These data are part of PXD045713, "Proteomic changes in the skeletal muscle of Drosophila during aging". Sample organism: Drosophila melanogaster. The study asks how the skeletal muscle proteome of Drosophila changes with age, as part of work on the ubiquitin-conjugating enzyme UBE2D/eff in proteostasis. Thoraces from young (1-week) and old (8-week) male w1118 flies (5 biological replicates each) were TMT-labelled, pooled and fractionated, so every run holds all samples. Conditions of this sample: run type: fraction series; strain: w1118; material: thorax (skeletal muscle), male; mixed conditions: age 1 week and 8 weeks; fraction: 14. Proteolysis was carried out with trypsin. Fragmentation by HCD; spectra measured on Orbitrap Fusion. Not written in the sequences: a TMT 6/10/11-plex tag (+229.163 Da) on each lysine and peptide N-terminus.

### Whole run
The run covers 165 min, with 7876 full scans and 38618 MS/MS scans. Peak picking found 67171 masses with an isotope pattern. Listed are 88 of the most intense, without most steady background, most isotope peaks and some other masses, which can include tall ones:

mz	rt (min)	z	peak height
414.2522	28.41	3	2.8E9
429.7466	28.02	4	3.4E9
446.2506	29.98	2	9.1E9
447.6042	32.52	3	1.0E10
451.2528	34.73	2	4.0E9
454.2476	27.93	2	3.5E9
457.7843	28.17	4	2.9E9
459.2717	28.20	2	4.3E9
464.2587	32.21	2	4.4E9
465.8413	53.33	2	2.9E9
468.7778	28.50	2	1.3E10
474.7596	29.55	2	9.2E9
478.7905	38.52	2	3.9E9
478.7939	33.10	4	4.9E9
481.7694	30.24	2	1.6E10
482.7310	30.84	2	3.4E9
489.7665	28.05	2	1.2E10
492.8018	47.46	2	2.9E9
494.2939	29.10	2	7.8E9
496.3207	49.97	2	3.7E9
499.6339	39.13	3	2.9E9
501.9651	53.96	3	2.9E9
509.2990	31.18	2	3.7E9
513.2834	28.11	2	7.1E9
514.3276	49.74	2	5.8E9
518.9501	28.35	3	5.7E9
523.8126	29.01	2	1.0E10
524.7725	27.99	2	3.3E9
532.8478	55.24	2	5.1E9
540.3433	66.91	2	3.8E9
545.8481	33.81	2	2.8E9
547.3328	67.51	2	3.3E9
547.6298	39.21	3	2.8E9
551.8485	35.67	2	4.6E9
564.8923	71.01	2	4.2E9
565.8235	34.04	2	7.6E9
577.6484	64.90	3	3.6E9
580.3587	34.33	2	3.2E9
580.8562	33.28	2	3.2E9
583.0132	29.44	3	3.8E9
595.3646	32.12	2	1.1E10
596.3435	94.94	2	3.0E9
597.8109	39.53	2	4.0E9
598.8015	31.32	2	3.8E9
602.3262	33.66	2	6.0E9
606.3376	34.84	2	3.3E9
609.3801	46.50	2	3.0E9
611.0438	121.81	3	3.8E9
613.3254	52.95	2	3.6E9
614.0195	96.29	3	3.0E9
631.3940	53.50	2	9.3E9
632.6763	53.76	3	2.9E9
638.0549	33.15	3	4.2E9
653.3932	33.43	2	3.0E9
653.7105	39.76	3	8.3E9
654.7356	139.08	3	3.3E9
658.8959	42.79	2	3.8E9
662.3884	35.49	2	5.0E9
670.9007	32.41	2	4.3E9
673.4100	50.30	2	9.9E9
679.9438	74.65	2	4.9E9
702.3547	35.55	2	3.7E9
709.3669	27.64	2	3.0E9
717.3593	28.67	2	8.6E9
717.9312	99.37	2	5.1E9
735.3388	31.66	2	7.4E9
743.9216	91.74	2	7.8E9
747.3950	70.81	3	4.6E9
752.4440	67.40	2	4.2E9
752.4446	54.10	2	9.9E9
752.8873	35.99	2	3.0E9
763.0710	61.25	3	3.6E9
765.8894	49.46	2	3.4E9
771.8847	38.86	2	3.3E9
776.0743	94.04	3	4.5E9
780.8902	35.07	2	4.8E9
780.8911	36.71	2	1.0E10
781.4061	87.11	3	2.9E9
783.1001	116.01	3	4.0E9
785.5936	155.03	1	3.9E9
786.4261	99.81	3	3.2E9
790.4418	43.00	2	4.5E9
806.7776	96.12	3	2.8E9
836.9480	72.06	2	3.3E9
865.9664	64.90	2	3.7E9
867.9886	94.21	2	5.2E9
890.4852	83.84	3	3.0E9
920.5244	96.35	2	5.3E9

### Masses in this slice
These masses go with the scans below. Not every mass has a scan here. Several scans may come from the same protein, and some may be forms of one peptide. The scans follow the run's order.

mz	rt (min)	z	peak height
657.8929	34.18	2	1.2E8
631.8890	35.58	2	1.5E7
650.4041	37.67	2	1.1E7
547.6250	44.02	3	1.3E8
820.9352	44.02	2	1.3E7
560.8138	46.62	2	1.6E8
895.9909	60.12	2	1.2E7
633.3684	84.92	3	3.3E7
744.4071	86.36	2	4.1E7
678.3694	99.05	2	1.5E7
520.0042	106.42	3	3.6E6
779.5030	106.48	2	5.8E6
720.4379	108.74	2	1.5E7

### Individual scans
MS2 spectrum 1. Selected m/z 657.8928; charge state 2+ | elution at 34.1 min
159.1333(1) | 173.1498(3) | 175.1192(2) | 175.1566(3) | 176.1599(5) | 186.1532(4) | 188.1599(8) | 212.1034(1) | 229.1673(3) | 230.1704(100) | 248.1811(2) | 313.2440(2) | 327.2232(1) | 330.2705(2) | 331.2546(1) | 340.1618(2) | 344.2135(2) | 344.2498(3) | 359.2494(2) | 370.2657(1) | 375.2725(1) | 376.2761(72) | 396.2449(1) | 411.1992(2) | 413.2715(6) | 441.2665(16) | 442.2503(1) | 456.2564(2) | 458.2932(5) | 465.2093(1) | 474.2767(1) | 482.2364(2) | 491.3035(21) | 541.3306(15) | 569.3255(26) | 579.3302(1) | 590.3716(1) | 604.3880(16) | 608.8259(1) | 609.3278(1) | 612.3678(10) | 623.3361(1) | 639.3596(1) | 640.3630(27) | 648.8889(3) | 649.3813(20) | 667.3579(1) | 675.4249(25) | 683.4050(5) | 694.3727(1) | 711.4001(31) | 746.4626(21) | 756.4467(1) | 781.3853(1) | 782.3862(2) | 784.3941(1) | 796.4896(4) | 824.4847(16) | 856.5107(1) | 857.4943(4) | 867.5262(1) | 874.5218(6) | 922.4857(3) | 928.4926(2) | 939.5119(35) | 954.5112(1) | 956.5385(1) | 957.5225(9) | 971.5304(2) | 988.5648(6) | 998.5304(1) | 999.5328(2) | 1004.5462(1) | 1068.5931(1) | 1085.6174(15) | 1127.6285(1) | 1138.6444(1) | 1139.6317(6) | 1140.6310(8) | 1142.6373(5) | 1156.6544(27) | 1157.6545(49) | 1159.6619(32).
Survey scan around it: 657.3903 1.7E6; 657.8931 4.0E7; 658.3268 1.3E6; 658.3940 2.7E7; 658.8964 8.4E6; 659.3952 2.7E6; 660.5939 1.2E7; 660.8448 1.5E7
Fragment assignments:
376.28	y1
491.30	y2
604.39	y3
675.42	y4
746.46	y5
874.52	y6
988.56	y7
327.22	b1
441.27	b2
569.33	b3
640.36	b4
711.40	b5
824.48	b6
939.51	b7
359.25	y1-NH3
474.28	y2-NH3
856.51	y6-H2O
857.49	y6-NH3
971.53	y7-NH3
623.34	b4-NH3
694.37	b5-NH3
922.49	b7-NH3
413.27	a2
541.33	a3
612.37	a4
683.41	a5
796.49	a6
648.89	prec-H2O 2+
649.38	prec-NH3 2+
230.17	whole tag
Peptide: PNQAAIDK, probable, 90%

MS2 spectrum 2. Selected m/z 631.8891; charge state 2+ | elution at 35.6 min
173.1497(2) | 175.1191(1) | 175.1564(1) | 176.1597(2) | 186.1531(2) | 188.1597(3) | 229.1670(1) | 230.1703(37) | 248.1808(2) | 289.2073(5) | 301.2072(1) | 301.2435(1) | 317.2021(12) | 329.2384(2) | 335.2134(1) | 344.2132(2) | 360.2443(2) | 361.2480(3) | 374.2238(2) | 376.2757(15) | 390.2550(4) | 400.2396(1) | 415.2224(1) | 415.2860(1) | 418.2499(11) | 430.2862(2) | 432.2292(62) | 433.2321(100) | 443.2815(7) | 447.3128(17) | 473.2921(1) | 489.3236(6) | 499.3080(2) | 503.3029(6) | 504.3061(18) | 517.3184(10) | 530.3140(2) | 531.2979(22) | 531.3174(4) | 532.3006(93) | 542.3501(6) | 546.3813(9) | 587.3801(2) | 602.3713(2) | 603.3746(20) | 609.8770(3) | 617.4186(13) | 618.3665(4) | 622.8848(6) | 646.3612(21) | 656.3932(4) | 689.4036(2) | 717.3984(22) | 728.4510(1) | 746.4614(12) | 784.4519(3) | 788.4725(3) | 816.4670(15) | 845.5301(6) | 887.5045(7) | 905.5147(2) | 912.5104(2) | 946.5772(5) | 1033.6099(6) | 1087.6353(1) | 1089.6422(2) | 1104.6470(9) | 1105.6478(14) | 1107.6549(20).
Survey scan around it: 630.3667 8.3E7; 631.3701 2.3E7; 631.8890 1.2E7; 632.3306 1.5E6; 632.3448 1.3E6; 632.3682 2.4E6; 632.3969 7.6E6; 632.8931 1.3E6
Fragment assignments:
376.28	y1
447.31	y2
546.38	y3
617.42	y4
746.46	y5
845.53	y6
946.58	y7
317.20	b1
418.25	b2
517.32	b3
646.36	b4
717.40	b5
816.47	b6
887.50	b7
430.29	y2-NH3
728.45	y5-H2O
400.24	b2-H2O
499.31	b3-H2O
289.21	a1
390.26	a2
489.32	a3
618.37	a4
689.40	a5
788.47	a6
622.88	prec-H2O 2+
230.17	whole tag
Peptide: STVEAVAK, confident, 99%
From: Uridine 5'-monophosphate synthase (r-l, Q01637)

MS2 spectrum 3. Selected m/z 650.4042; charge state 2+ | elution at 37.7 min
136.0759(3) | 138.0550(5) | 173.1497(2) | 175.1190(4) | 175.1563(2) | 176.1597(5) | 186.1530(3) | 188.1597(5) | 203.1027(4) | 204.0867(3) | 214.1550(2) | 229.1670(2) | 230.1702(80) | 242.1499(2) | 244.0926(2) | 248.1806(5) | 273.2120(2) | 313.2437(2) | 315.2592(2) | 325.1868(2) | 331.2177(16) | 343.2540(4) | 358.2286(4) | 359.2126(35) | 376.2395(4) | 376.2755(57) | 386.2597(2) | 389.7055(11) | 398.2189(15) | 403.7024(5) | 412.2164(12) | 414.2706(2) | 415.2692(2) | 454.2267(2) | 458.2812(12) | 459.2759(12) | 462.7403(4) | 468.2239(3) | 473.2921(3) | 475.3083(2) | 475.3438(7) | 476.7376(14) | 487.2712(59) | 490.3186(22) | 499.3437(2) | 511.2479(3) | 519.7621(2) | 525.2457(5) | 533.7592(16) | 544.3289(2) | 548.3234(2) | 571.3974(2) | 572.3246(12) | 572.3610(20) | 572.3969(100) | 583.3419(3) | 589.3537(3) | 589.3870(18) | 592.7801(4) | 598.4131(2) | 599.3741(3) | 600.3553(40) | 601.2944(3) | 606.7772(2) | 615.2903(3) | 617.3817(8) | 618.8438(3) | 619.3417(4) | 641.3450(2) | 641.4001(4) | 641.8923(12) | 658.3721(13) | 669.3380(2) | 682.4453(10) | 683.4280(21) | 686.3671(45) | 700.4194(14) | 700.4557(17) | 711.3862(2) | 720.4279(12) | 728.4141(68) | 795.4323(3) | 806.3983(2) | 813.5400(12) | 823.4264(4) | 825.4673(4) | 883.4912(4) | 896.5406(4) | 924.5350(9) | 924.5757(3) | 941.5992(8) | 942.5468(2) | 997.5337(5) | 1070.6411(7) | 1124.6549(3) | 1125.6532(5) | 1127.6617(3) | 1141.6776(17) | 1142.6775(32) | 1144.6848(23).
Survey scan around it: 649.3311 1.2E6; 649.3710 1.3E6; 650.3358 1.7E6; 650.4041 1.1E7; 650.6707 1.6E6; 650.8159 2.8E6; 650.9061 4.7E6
Fragment assignments:
376.28	y1
475.34	y2
572.40	y3
700.46	y4
813.54	y5
941.60	y6
359.21	b1
487.27	b2
600.36	b3
728.41	b4
825.47	b5
924.54	b6
682.45	y4-H2O
683.43	y4-NH3
924.58	y6-NH3
711.39	b4-NH3
331.22	a1
459.28	a2
572.36	a3
700.42	a4
896.54	a6
641.40	prec-H2O 2+
641.89	prec-NH3 2+
214.16	int. QI-CO
242.15	int. QI
325.19	int. QPV
230.17	whole tag
Peptide: EQIQPVK, confident, 99%
From: Surfeit locus protein 6 homolog (Surf6, Q9VDS6)

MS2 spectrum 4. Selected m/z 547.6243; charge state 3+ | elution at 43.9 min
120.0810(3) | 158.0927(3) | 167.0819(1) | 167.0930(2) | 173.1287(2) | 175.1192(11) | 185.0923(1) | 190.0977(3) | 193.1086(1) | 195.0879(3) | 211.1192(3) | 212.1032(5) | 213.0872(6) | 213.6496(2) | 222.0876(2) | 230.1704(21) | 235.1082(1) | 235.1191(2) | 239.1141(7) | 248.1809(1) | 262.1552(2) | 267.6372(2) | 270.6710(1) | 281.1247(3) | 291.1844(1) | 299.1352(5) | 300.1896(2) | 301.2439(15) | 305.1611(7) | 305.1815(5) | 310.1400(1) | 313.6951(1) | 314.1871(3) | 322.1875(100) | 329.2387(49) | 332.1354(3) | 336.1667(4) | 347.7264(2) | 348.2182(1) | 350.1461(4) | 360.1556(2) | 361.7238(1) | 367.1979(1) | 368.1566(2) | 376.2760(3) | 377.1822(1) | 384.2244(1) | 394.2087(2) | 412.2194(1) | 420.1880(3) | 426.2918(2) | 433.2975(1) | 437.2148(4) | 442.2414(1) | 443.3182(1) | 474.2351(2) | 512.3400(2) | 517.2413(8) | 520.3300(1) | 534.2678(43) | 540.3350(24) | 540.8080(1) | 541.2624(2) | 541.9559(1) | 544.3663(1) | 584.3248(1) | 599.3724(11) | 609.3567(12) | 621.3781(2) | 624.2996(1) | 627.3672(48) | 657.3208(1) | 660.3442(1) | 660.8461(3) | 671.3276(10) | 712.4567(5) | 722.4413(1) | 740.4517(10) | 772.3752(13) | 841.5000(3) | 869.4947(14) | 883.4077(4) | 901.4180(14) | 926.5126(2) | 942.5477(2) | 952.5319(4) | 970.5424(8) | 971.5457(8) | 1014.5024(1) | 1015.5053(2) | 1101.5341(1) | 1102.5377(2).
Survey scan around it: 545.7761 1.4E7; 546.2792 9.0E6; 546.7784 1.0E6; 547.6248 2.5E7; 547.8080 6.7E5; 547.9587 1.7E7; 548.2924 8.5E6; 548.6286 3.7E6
Fragment assignments:
175.12	y1
322.19	y2
437.21	y3
534.27	y4
267.64	y4 2+
671.33	y5
336.17	y5 2+
772.38	y6
901.42	y7
1014.50	y8
1101.53	y9
329.24	b1
426.29	b2
540.34	b3
627.37	b4
740.45	b5
869.49	b6
970.54	b7
660.34	b10 2+
158.09	y1-NH3
305.16	y2-NH3
420.19	y3-NH3
517.24	y4-NH3
883.41	y7-H2O
609.36	b4-H2O
722.44	b5-H2O
952.53	b7-H2O
301.24	a1
512.34	a3
599.37	a4
712.46	a5
841.50	a6
942.55	a7
185.09	int. PD-CO
211.12	int. TH-CO
212.10	int. PN
213.09	int. PD
235.12	int. HP
239.11	int. TH
281.12	int. PNS-H2O
299.14	int. PNS
350.15	int. HPD
360.16	int. PDF
368.16	int. ETH
412.22	int. PNSI
541.26	int. PNSIE
120.08	immonium F
230.17	whole tag
971.55	b7 isotope
Peptide: VPNSIETHPDFR, confident, 99%
From: von Willebrand factor A domain-containing protein 8 (c12.2, M9PHH0)

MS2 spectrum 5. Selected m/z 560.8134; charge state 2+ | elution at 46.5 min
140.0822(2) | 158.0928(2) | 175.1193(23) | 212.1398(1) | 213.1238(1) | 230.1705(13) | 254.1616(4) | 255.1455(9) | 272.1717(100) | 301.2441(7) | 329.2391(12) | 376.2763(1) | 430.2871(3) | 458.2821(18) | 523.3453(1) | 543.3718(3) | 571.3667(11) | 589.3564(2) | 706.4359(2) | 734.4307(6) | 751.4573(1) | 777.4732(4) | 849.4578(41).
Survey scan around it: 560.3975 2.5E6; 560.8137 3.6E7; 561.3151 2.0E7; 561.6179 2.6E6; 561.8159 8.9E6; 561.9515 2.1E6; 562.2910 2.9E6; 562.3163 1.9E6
Fragment assignments:
175.12	y1
272.17	y2
329.24	b1
458.28	b2
571.37	b3
734.43	b4
849.46	b5
158.09	y1-NH3
254.16	y2-H2O
255.15	y2-NH3
301.24	a1
430.29	a2
543.37	a3
706.44	a4
230.17	whole tag
Peptide: VELYDPR, confident, 99%
From: Transmembrane emp24 domain-containing protein eca (eca, Q9I7K5)

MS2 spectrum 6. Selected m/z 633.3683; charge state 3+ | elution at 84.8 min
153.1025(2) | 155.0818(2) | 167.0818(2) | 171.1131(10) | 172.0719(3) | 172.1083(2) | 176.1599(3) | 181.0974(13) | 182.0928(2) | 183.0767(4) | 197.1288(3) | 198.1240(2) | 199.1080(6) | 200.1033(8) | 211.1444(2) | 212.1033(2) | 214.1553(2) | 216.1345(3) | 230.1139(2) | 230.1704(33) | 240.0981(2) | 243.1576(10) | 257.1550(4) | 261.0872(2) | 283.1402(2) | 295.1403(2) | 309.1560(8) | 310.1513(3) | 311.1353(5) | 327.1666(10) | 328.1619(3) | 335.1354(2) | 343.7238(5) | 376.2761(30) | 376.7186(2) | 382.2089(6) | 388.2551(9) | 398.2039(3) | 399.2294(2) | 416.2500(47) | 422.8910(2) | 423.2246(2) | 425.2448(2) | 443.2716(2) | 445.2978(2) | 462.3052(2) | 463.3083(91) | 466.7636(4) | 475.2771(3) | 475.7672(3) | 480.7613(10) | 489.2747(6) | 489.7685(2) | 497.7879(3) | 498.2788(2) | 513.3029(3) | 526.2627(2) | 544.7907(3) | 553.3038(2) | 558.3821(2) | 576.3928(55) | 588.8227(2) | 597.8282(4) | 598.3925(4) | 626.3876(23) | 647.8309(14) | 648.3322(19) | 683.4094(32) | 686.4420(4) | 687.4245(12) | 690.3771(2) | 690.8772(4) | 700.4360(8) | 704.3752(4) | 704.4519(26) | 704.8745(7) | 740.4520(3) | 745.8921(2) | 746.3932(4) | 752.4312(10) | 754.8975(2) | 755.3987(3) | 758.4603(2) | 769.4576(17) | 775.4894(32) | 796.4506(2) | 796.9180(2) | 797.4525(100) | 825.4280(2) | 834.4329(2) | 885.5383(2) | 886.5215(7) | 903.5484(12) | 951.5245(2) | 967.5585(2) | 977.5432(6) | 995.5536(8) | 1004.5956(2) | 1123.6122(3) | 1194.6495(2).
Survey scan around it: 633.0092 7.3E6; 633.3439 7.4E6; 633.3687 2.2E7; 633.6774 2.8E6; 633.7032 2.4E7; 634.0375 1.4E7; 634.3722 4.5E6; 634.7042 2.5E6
Fragment assignments:
376.28	y1
463.31	y2
576.39	y3
704.45	y4
775.49	y5
903.55	y6
1004.60	y7
416.25	b1
513.30	b2
626.39	b3
683.41	b4
797.45	b5
995.55	b7
1123.61	b8
1194.65	b9
445.30	y2-H2O
558.38	y3-H2O
686.44	y4-H2O
687.42	y4-NH3
343.72	y4-H2O 2+
758.46	y5-NH3
885.54	y6-H2O
886.52	y6-NH3
443.27	y6-H2O 2+
977.54	b7-H2O
598.39	a3
769.46	a5
967.56	a7
171.11	int. LG
172.07	int. GN
172.11	int. QA-CO
181.10	int. PT-H2O
199.11	int. PT
200.10	int. QA
211.14	int. PL
212.10	int. NP
230.11	int. TQ
309.16	int. PTQ-H2O
327.17	int. PTQ
328.16	int. QAQ
382.21	int. PLGN
398.20	int. PTQA
526.26	int. PTQAQ
230.17	whole tag
Peptide: WPLGNPTQAQLSK, confident, 99%
From: von Willebrand factor A domain-containing protein 8 (c12.2, M9PHH0)

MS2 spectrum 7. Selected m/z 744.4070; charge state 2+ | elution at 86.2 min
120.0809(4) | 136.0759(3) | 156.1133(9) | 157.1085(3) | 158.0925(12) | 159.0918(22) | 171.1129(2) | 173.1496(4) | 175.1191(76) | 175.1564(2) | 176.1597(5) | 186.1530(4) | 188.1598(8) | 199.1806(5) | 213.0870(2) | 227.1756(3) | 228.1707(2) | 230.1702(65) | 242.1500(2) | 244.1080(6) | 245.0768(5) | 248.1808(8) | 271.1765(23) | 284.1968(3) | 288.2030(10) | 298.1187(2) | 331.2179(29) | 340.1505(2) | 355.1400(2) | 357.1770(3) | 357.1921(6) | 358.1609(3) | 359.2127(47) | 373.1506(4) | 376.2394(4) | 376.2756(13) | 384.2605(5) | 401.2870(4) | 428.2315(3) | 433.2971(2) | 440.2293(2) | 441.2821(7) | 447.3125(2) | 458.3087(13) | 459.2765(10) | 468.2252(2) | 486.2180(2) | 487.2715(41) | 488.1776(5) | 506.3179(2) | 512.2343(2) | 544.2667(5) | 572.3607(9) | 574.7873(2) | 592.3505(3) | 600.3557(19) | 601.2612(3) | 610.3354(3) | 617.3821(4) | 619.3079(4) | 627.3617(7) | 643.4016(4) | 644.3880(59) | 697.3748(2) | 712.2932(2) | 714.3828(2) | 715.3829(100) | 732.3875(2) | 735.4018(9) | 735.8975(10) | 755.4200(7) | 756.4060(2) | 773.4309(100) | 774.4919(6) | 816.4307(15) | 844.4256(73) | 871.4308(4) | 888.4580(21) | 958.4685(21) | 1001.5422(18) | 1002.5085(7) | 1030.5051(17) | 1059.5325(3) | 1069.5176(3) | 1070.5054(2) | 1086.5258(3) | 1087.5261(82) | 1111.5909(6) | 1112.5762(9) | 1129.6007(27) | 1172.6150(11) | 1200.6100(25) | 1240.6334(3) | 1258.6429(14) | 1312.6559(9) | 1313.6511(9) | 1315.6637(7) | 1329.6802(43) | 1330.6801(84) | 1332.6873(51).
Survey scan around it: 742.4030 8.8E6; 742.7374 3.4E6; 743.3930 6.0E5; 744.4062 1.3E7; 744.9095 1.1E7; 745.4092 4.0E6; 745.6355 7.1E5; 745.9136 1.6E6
Fragment assignments:
175.12	y1
288.20	y2
401.29	y3
458.31	y4
644.39	y5
773.43	y6
888.46	y7
1001.54	y8
1129.60	y9
359.21	b1
487.27	b2
600.36	b3
715.38	b4
844.43	b5
1030.51	b6
1087.53	b7
1200.61	b8
157.11	y1-H2O
158.09	y1-NH3
271.18	y2-NH3
384.26	y3-NH3
441.28	y4-NH3
627.36	y5-NH3
755.42	y6-H2O
756.41	y6-NH3
871.43	y7-NH3
1111.59	y9-H2O
1112.58	y9-NH3
697.37	b4-H2O
1069.52	b7-H2O
1070.51	b7-NH3
331.22	a1
459.28	a2
572.36	a3
816.43	a5
1002.51	a6
1059.53	a7
1172.62	a8
735.40	prec-H2O 2+
735.90	prec-NH3 2+
171.11	int. GL
199.18	int. LL-CO
227.18	int. LL
242.15	int. QL
244.11	int. WG
245.08	int. DE
284.20	int. GLL
340.15	int. LDE-H2O
355.14	int. EWG-H2O
357.18	int. QLD
357.19	int. WGL
358.16	int. LDE
373.15	int. EWG
486.22	int. QLDE
488.18	int. DEWG
159.09	immonium W
230.17	whole tag
Peptide: EQLDEWGLLR, confident, 99%
From: von Willebrand factor A domain-containing protein 8 (c12.2, M9PHH0)

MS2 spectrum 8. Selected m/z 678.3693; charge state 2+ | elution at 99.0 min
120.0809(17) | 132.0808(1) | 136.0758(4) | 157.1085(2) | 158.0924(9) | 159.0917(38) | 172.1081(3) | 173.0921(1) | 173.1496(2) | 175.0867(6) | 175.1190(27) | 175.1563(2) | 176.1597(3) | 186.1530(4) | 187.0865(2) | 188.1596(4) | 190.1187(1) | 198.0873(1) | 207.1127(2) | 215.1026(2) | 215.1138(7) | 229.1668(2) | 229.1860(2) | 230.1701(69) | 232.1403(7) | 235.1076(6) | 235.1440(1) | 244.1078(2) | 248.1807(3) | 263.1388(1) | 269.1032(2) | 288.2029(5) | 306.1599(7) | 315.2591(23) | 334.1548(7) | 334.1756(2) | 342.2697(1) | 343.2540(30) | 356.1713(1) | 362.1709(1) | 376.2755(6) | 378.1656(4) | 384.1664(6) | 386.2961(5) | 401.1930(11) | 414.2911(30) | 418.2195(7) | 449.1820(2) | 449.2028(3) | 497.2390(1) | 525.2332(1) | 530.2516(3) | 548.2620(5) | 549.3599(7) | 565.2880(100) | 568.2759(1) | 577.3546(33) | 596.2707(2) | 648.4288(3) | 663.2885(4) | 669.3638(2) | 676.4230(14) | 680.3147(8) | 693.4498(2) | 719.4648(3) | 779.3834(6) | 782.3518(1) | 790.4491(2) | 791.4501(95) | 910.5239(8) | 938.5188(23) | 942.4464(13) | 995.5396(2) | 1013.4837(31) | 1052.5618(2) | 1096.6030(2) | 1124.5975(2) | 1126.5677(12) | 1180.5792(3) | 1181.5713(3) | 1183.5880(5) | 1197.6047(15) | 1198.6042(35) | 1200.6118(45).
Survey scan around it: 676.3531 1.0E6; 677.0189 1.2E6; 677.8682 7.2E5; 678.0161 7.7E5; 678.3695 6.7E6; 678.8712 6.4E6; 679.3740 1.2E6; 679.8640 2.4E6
Fragment assignments:
175.12	y1
232.14	y2
418.22	y3
565.29	y4
680.31	y5
779.38	y6
942.45	y7
1013.48	y8
343.25	b1
414.29	b2
577.35	b3
676.42	b4
791.45	b5
938.52	b6
1124.60	b7
157.11	y1-H2O
158.09	y1-NH3
215.11	y2-NH3
401.19	y3-NH3
548.26	y4-NH3
663.29	y5-NH3
315.26	a1
386.30	a2
549.36	a3
648.43	a4
910.52	a6
1096.60	a7
669.36	prec-H2O 2+
207.11	int. AY-CO
215.10	int. VD
235.11	int. AY
235.14	int. YV-CO
244.11	int. WG
263.14	int. YV
306.16	int. FW-CO
334.15	int. FW
334.18	int. AYV
362.17	int. VDF
378.17	int. YVD
449.18	int. DFW
449.20	int. AYVD
525.23	int. YVDF
120.08	immonium F
136.08	immonium Y
159.09	immonium W
230.17	whole tag
Peptide: LAYVDFWGR, confident, 99%
From: Transmembrane protein 186 (Tmem186, Q059A4)

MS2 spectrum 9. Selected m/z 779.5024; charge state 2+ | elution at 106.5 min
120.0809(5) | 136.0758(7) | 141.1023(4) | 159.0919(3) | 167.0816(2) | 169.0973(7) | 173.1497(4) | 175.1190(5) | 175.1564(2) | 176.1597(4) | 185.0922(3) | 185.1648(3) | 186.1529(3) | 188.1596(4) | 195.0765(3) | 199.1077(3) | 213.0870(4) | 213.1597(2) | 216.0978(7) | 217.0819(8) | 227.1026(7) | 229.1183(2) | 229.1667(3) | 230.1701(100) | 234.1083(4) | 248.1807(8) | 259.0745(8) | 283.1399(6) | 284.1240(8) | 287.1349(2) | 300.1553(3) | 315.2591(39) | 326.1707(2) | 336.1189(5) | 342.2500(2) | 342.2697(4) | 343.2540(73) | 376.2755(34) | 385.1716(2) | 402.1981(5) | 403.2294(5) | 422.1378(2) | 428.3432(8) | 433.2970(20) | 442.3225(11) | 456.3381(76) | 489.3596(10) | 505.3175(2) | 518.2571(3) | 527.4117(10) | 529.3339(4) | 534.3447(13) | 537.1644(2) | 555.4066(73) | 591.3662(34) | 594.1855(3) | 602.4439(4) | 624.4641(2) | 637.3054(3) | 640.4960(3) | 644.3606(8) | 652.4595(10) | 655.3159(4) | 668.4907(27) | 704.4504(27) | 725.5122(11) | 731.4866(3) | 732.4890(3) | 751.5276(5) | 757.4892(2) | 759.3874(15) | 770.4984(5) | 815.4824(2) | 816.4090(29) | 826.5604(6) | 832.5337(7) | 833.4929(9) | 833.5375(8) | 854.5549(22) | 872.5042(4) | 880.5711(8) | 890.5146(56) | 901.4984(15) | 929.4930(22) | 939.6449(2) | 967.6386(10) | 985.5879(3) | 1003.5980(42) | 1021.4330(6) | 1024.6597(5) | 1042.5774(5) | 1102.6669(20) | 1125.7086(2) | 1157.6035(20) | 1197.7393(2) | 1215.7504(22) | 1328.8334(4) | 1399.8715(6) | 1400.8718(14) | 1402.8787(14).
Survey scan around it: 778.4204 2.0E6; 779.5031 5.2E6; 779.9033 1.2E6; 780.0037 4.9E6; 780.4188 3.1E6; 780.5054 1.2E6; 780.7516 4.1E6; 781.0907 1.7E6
Fragment assignments:
376.28	y1
433.30	y2
534.34	y3
591.37	y4
704.45	y5
833.49	y6
890.51	y7
1003.60	y8
1102.67	y9
1215.75	y10
343.25	b1
456.34	b2
555.41	b3
668.49	b4
725.51	b5
854.55	b6
967.64	b7
1024.66	b8
1125.71	b9
815.48	y6-H2O
872.50	y7-H2O
985.59	y8-H2O
1197.74	y10-H2O
315.26	a1
428.34	a2
527.41	a3
640.50	a4
826.56	a6
939.64	a7
770.50	prec-H2O 2+
185.16	int. LV-CO
213.16	int. LV
216.10	int. GTG
300.16	int. IGE
230.17	whole tag
Peptide: ILVIGELGTGK, confident, 99%
From: Rab32, isoform B (Rab32, A1Z7S3)

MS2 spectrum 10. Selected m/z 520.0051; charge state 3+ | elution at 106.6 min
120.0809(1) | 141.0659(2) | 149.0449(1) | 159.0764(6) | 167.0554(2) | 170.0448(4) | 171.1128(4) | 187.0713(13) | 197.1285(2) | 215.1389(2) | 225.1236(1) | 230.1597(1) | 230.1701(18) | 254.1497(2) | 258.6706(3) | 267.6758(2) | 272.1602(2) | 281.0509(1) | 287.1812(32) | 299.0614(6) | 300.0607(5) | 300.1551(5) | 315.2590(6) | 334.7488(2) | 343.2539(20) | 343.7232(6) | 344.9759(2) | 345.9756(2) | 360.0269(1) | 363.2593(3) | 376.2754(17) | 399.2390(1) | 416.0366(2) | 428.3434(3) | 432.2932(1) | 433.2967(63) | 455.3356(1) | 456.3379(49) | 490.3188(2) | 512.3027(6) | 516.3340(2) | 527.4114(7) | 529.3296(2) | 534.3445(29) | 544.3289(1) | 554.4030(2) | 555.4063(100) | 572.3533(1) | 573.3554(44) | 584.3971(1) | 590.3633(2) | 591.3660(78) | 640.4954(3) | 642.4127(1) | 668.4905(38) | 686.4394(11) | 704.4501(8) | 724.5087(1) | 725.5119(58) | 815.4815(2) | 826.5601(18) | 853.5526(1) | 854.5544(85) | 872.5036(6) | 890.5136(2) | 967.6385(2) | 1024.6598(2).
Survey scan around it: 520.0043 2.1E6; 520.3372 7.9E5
Same neutral mass as scan 9, in a different charge state and at about the same time. The peaks in common include that scan's b7, b8, y1, y2, y3, y4, y5 and y7.
Fragment assignments:
376.28	y1
433.30	y2
534.34	y3
267.68	y3 2+
591.37	y4
704.45	y5
890.51	y7
343.25	b1
456.34	b2
555.41	b3
668.49	b4
725.51	b5
854.55	b6
967.64	b7
1024.66	b8
516.33	y3-H2O
258.67	y3-H2O 2+
573.36	y4-H2O
287.18	y4-H2O 2+
686.44	y5-H2O
343.72	y5-H2O 2+
815.48	y6-H2O
872.50	y7-H2O
315.26	a1
428.34	a2
527.41	a3
640.50	a4
826.56	a6
141.07	int. GT-H2O
159.08	int. GT
171.11	int. IG
187.07	int. GE
254.15	int. LGT-H2O
272.16	int. LGT
300.16	int. IGE
230.17	whole tag
Peptide: ILVIGELGTGK, confident, 99%
From: Rab32, isoform B (Rab32, A1Z7S3)

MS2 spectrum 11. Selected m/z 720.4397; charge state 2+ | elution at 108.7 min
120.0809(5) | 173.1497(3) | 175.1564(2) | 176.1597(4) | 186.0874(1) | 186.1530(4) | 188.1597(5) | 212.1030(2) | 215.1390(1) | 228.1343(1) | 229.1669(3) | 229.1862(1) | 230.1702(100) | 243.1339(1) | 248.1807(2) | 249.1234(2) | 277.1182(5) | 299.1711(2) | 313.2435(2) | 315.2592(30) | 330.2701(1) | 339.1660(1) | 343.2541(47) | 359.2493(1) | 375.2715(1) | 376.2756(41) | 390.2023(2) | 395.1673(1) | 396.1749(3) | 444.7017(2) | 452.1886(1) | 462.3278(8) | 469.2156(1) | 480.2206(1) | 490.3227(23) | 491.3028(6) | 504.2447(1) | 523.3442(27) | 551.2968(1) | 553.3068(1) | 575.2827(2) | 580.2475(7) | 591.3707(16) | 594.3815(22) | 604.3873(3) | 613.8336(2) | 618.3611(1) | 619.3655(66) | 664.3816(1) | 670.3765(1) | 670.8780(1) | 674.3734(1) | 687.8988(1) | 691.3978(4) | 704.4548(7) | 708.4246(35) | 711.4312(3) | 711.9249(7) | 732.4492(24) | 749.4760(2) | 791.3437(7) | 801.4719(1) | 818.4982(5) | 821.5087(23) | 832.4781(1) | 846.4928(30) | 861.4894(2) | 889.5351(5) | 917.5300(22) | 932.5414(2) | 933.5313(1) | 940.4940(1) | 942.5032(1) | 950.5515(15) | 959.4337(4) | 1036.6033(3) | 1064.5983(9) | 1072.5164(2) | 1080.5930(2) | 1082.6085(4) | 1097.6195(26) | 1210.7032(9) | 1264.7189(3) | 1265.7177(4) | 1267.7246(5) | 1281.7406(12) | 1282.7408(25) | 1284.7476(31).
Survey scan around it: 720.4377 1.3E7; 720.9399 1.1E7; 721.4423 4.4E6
Fragment assignments:
376.28	y1
523.34	y2
594.38	y3
708.42	y4
821.51	y5
950.55	y6
1097.62	y7
343.25	b1
490.32	b2
619.37	b3
732.45	b4
846.49	b5
917.53	b6
1064.60	b7
359.25	y1-NH3
691.40	y4-NH3
932.54	y6-H2O
933.53	y6-NH3
1080.59	y7-NH3
315.26	a1
462.33	a2
591.37	a3
704.45	a4
818.50	a5
889.54	a6
1036.60	a7
711.43	prec-H2O 2+
711.92	prec-NH3 2+
186.09	int. NA
215.14	int. EI-CO
228.13	int. IN
243.13	int. EI
249.12	int. FE-CO
277.12	int. FE
299.17	int. INA
390.20	int. FEI
504.24	int. FEIN
120.08	immonium F
230.17	whole tag
Peptide: LFEINAFK, confident, 99%
From: Uridine 5'-monophosphate synthase (r-l, Q01637)

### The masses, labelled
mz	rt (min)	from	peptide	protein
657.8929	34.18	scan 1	PNQAAIDK	-
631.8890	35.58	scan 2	STVEAVAK	r-l
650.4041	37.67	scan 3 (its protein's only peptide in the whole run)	EQIQPVK	Surf6 (rests on one peptide)
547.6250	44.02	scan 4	VPNSIETHPDFR	c12.2
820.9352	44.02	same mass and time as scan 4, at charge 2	VPNSIETHPDFR	c12.2
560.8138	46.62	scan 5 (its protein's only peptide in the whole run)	VELYDPR	eca (rests on one peptide)
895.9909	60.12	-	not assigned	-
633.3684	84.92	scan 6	WPLGNPTQAQLSK	c12.2
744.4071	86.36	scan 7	EQLDEWGLLR	c12.2
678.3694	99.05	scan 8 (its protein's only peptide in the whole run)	LAYVDFWGR	Tmem186 (rests on one peptide)
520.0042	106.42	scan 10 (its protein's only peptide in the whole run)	ILVIGELGTGK	Rab32 (rests on one peptide)
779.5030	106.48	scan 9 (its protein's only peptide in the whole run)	ILVIGELGTGK	Rab32 (rests on one peptide)
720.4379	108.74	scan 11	LFEINAFK	r-l

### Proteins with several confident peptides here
- Scans 2 and 11: 2 peptides of Uridine 5'-monophosphate synthase (r-l, Q01637). These scans cover residues 16-23 and 193-200 of its 493 residues.
- Scans 4, 6 and 7: 3 peptides of von Willebrand factor A domain-containing protein 8 (c12.2, M9PHH0). These scans cover residues 229-238, 730-742 and 880-891 of its 1403 residues.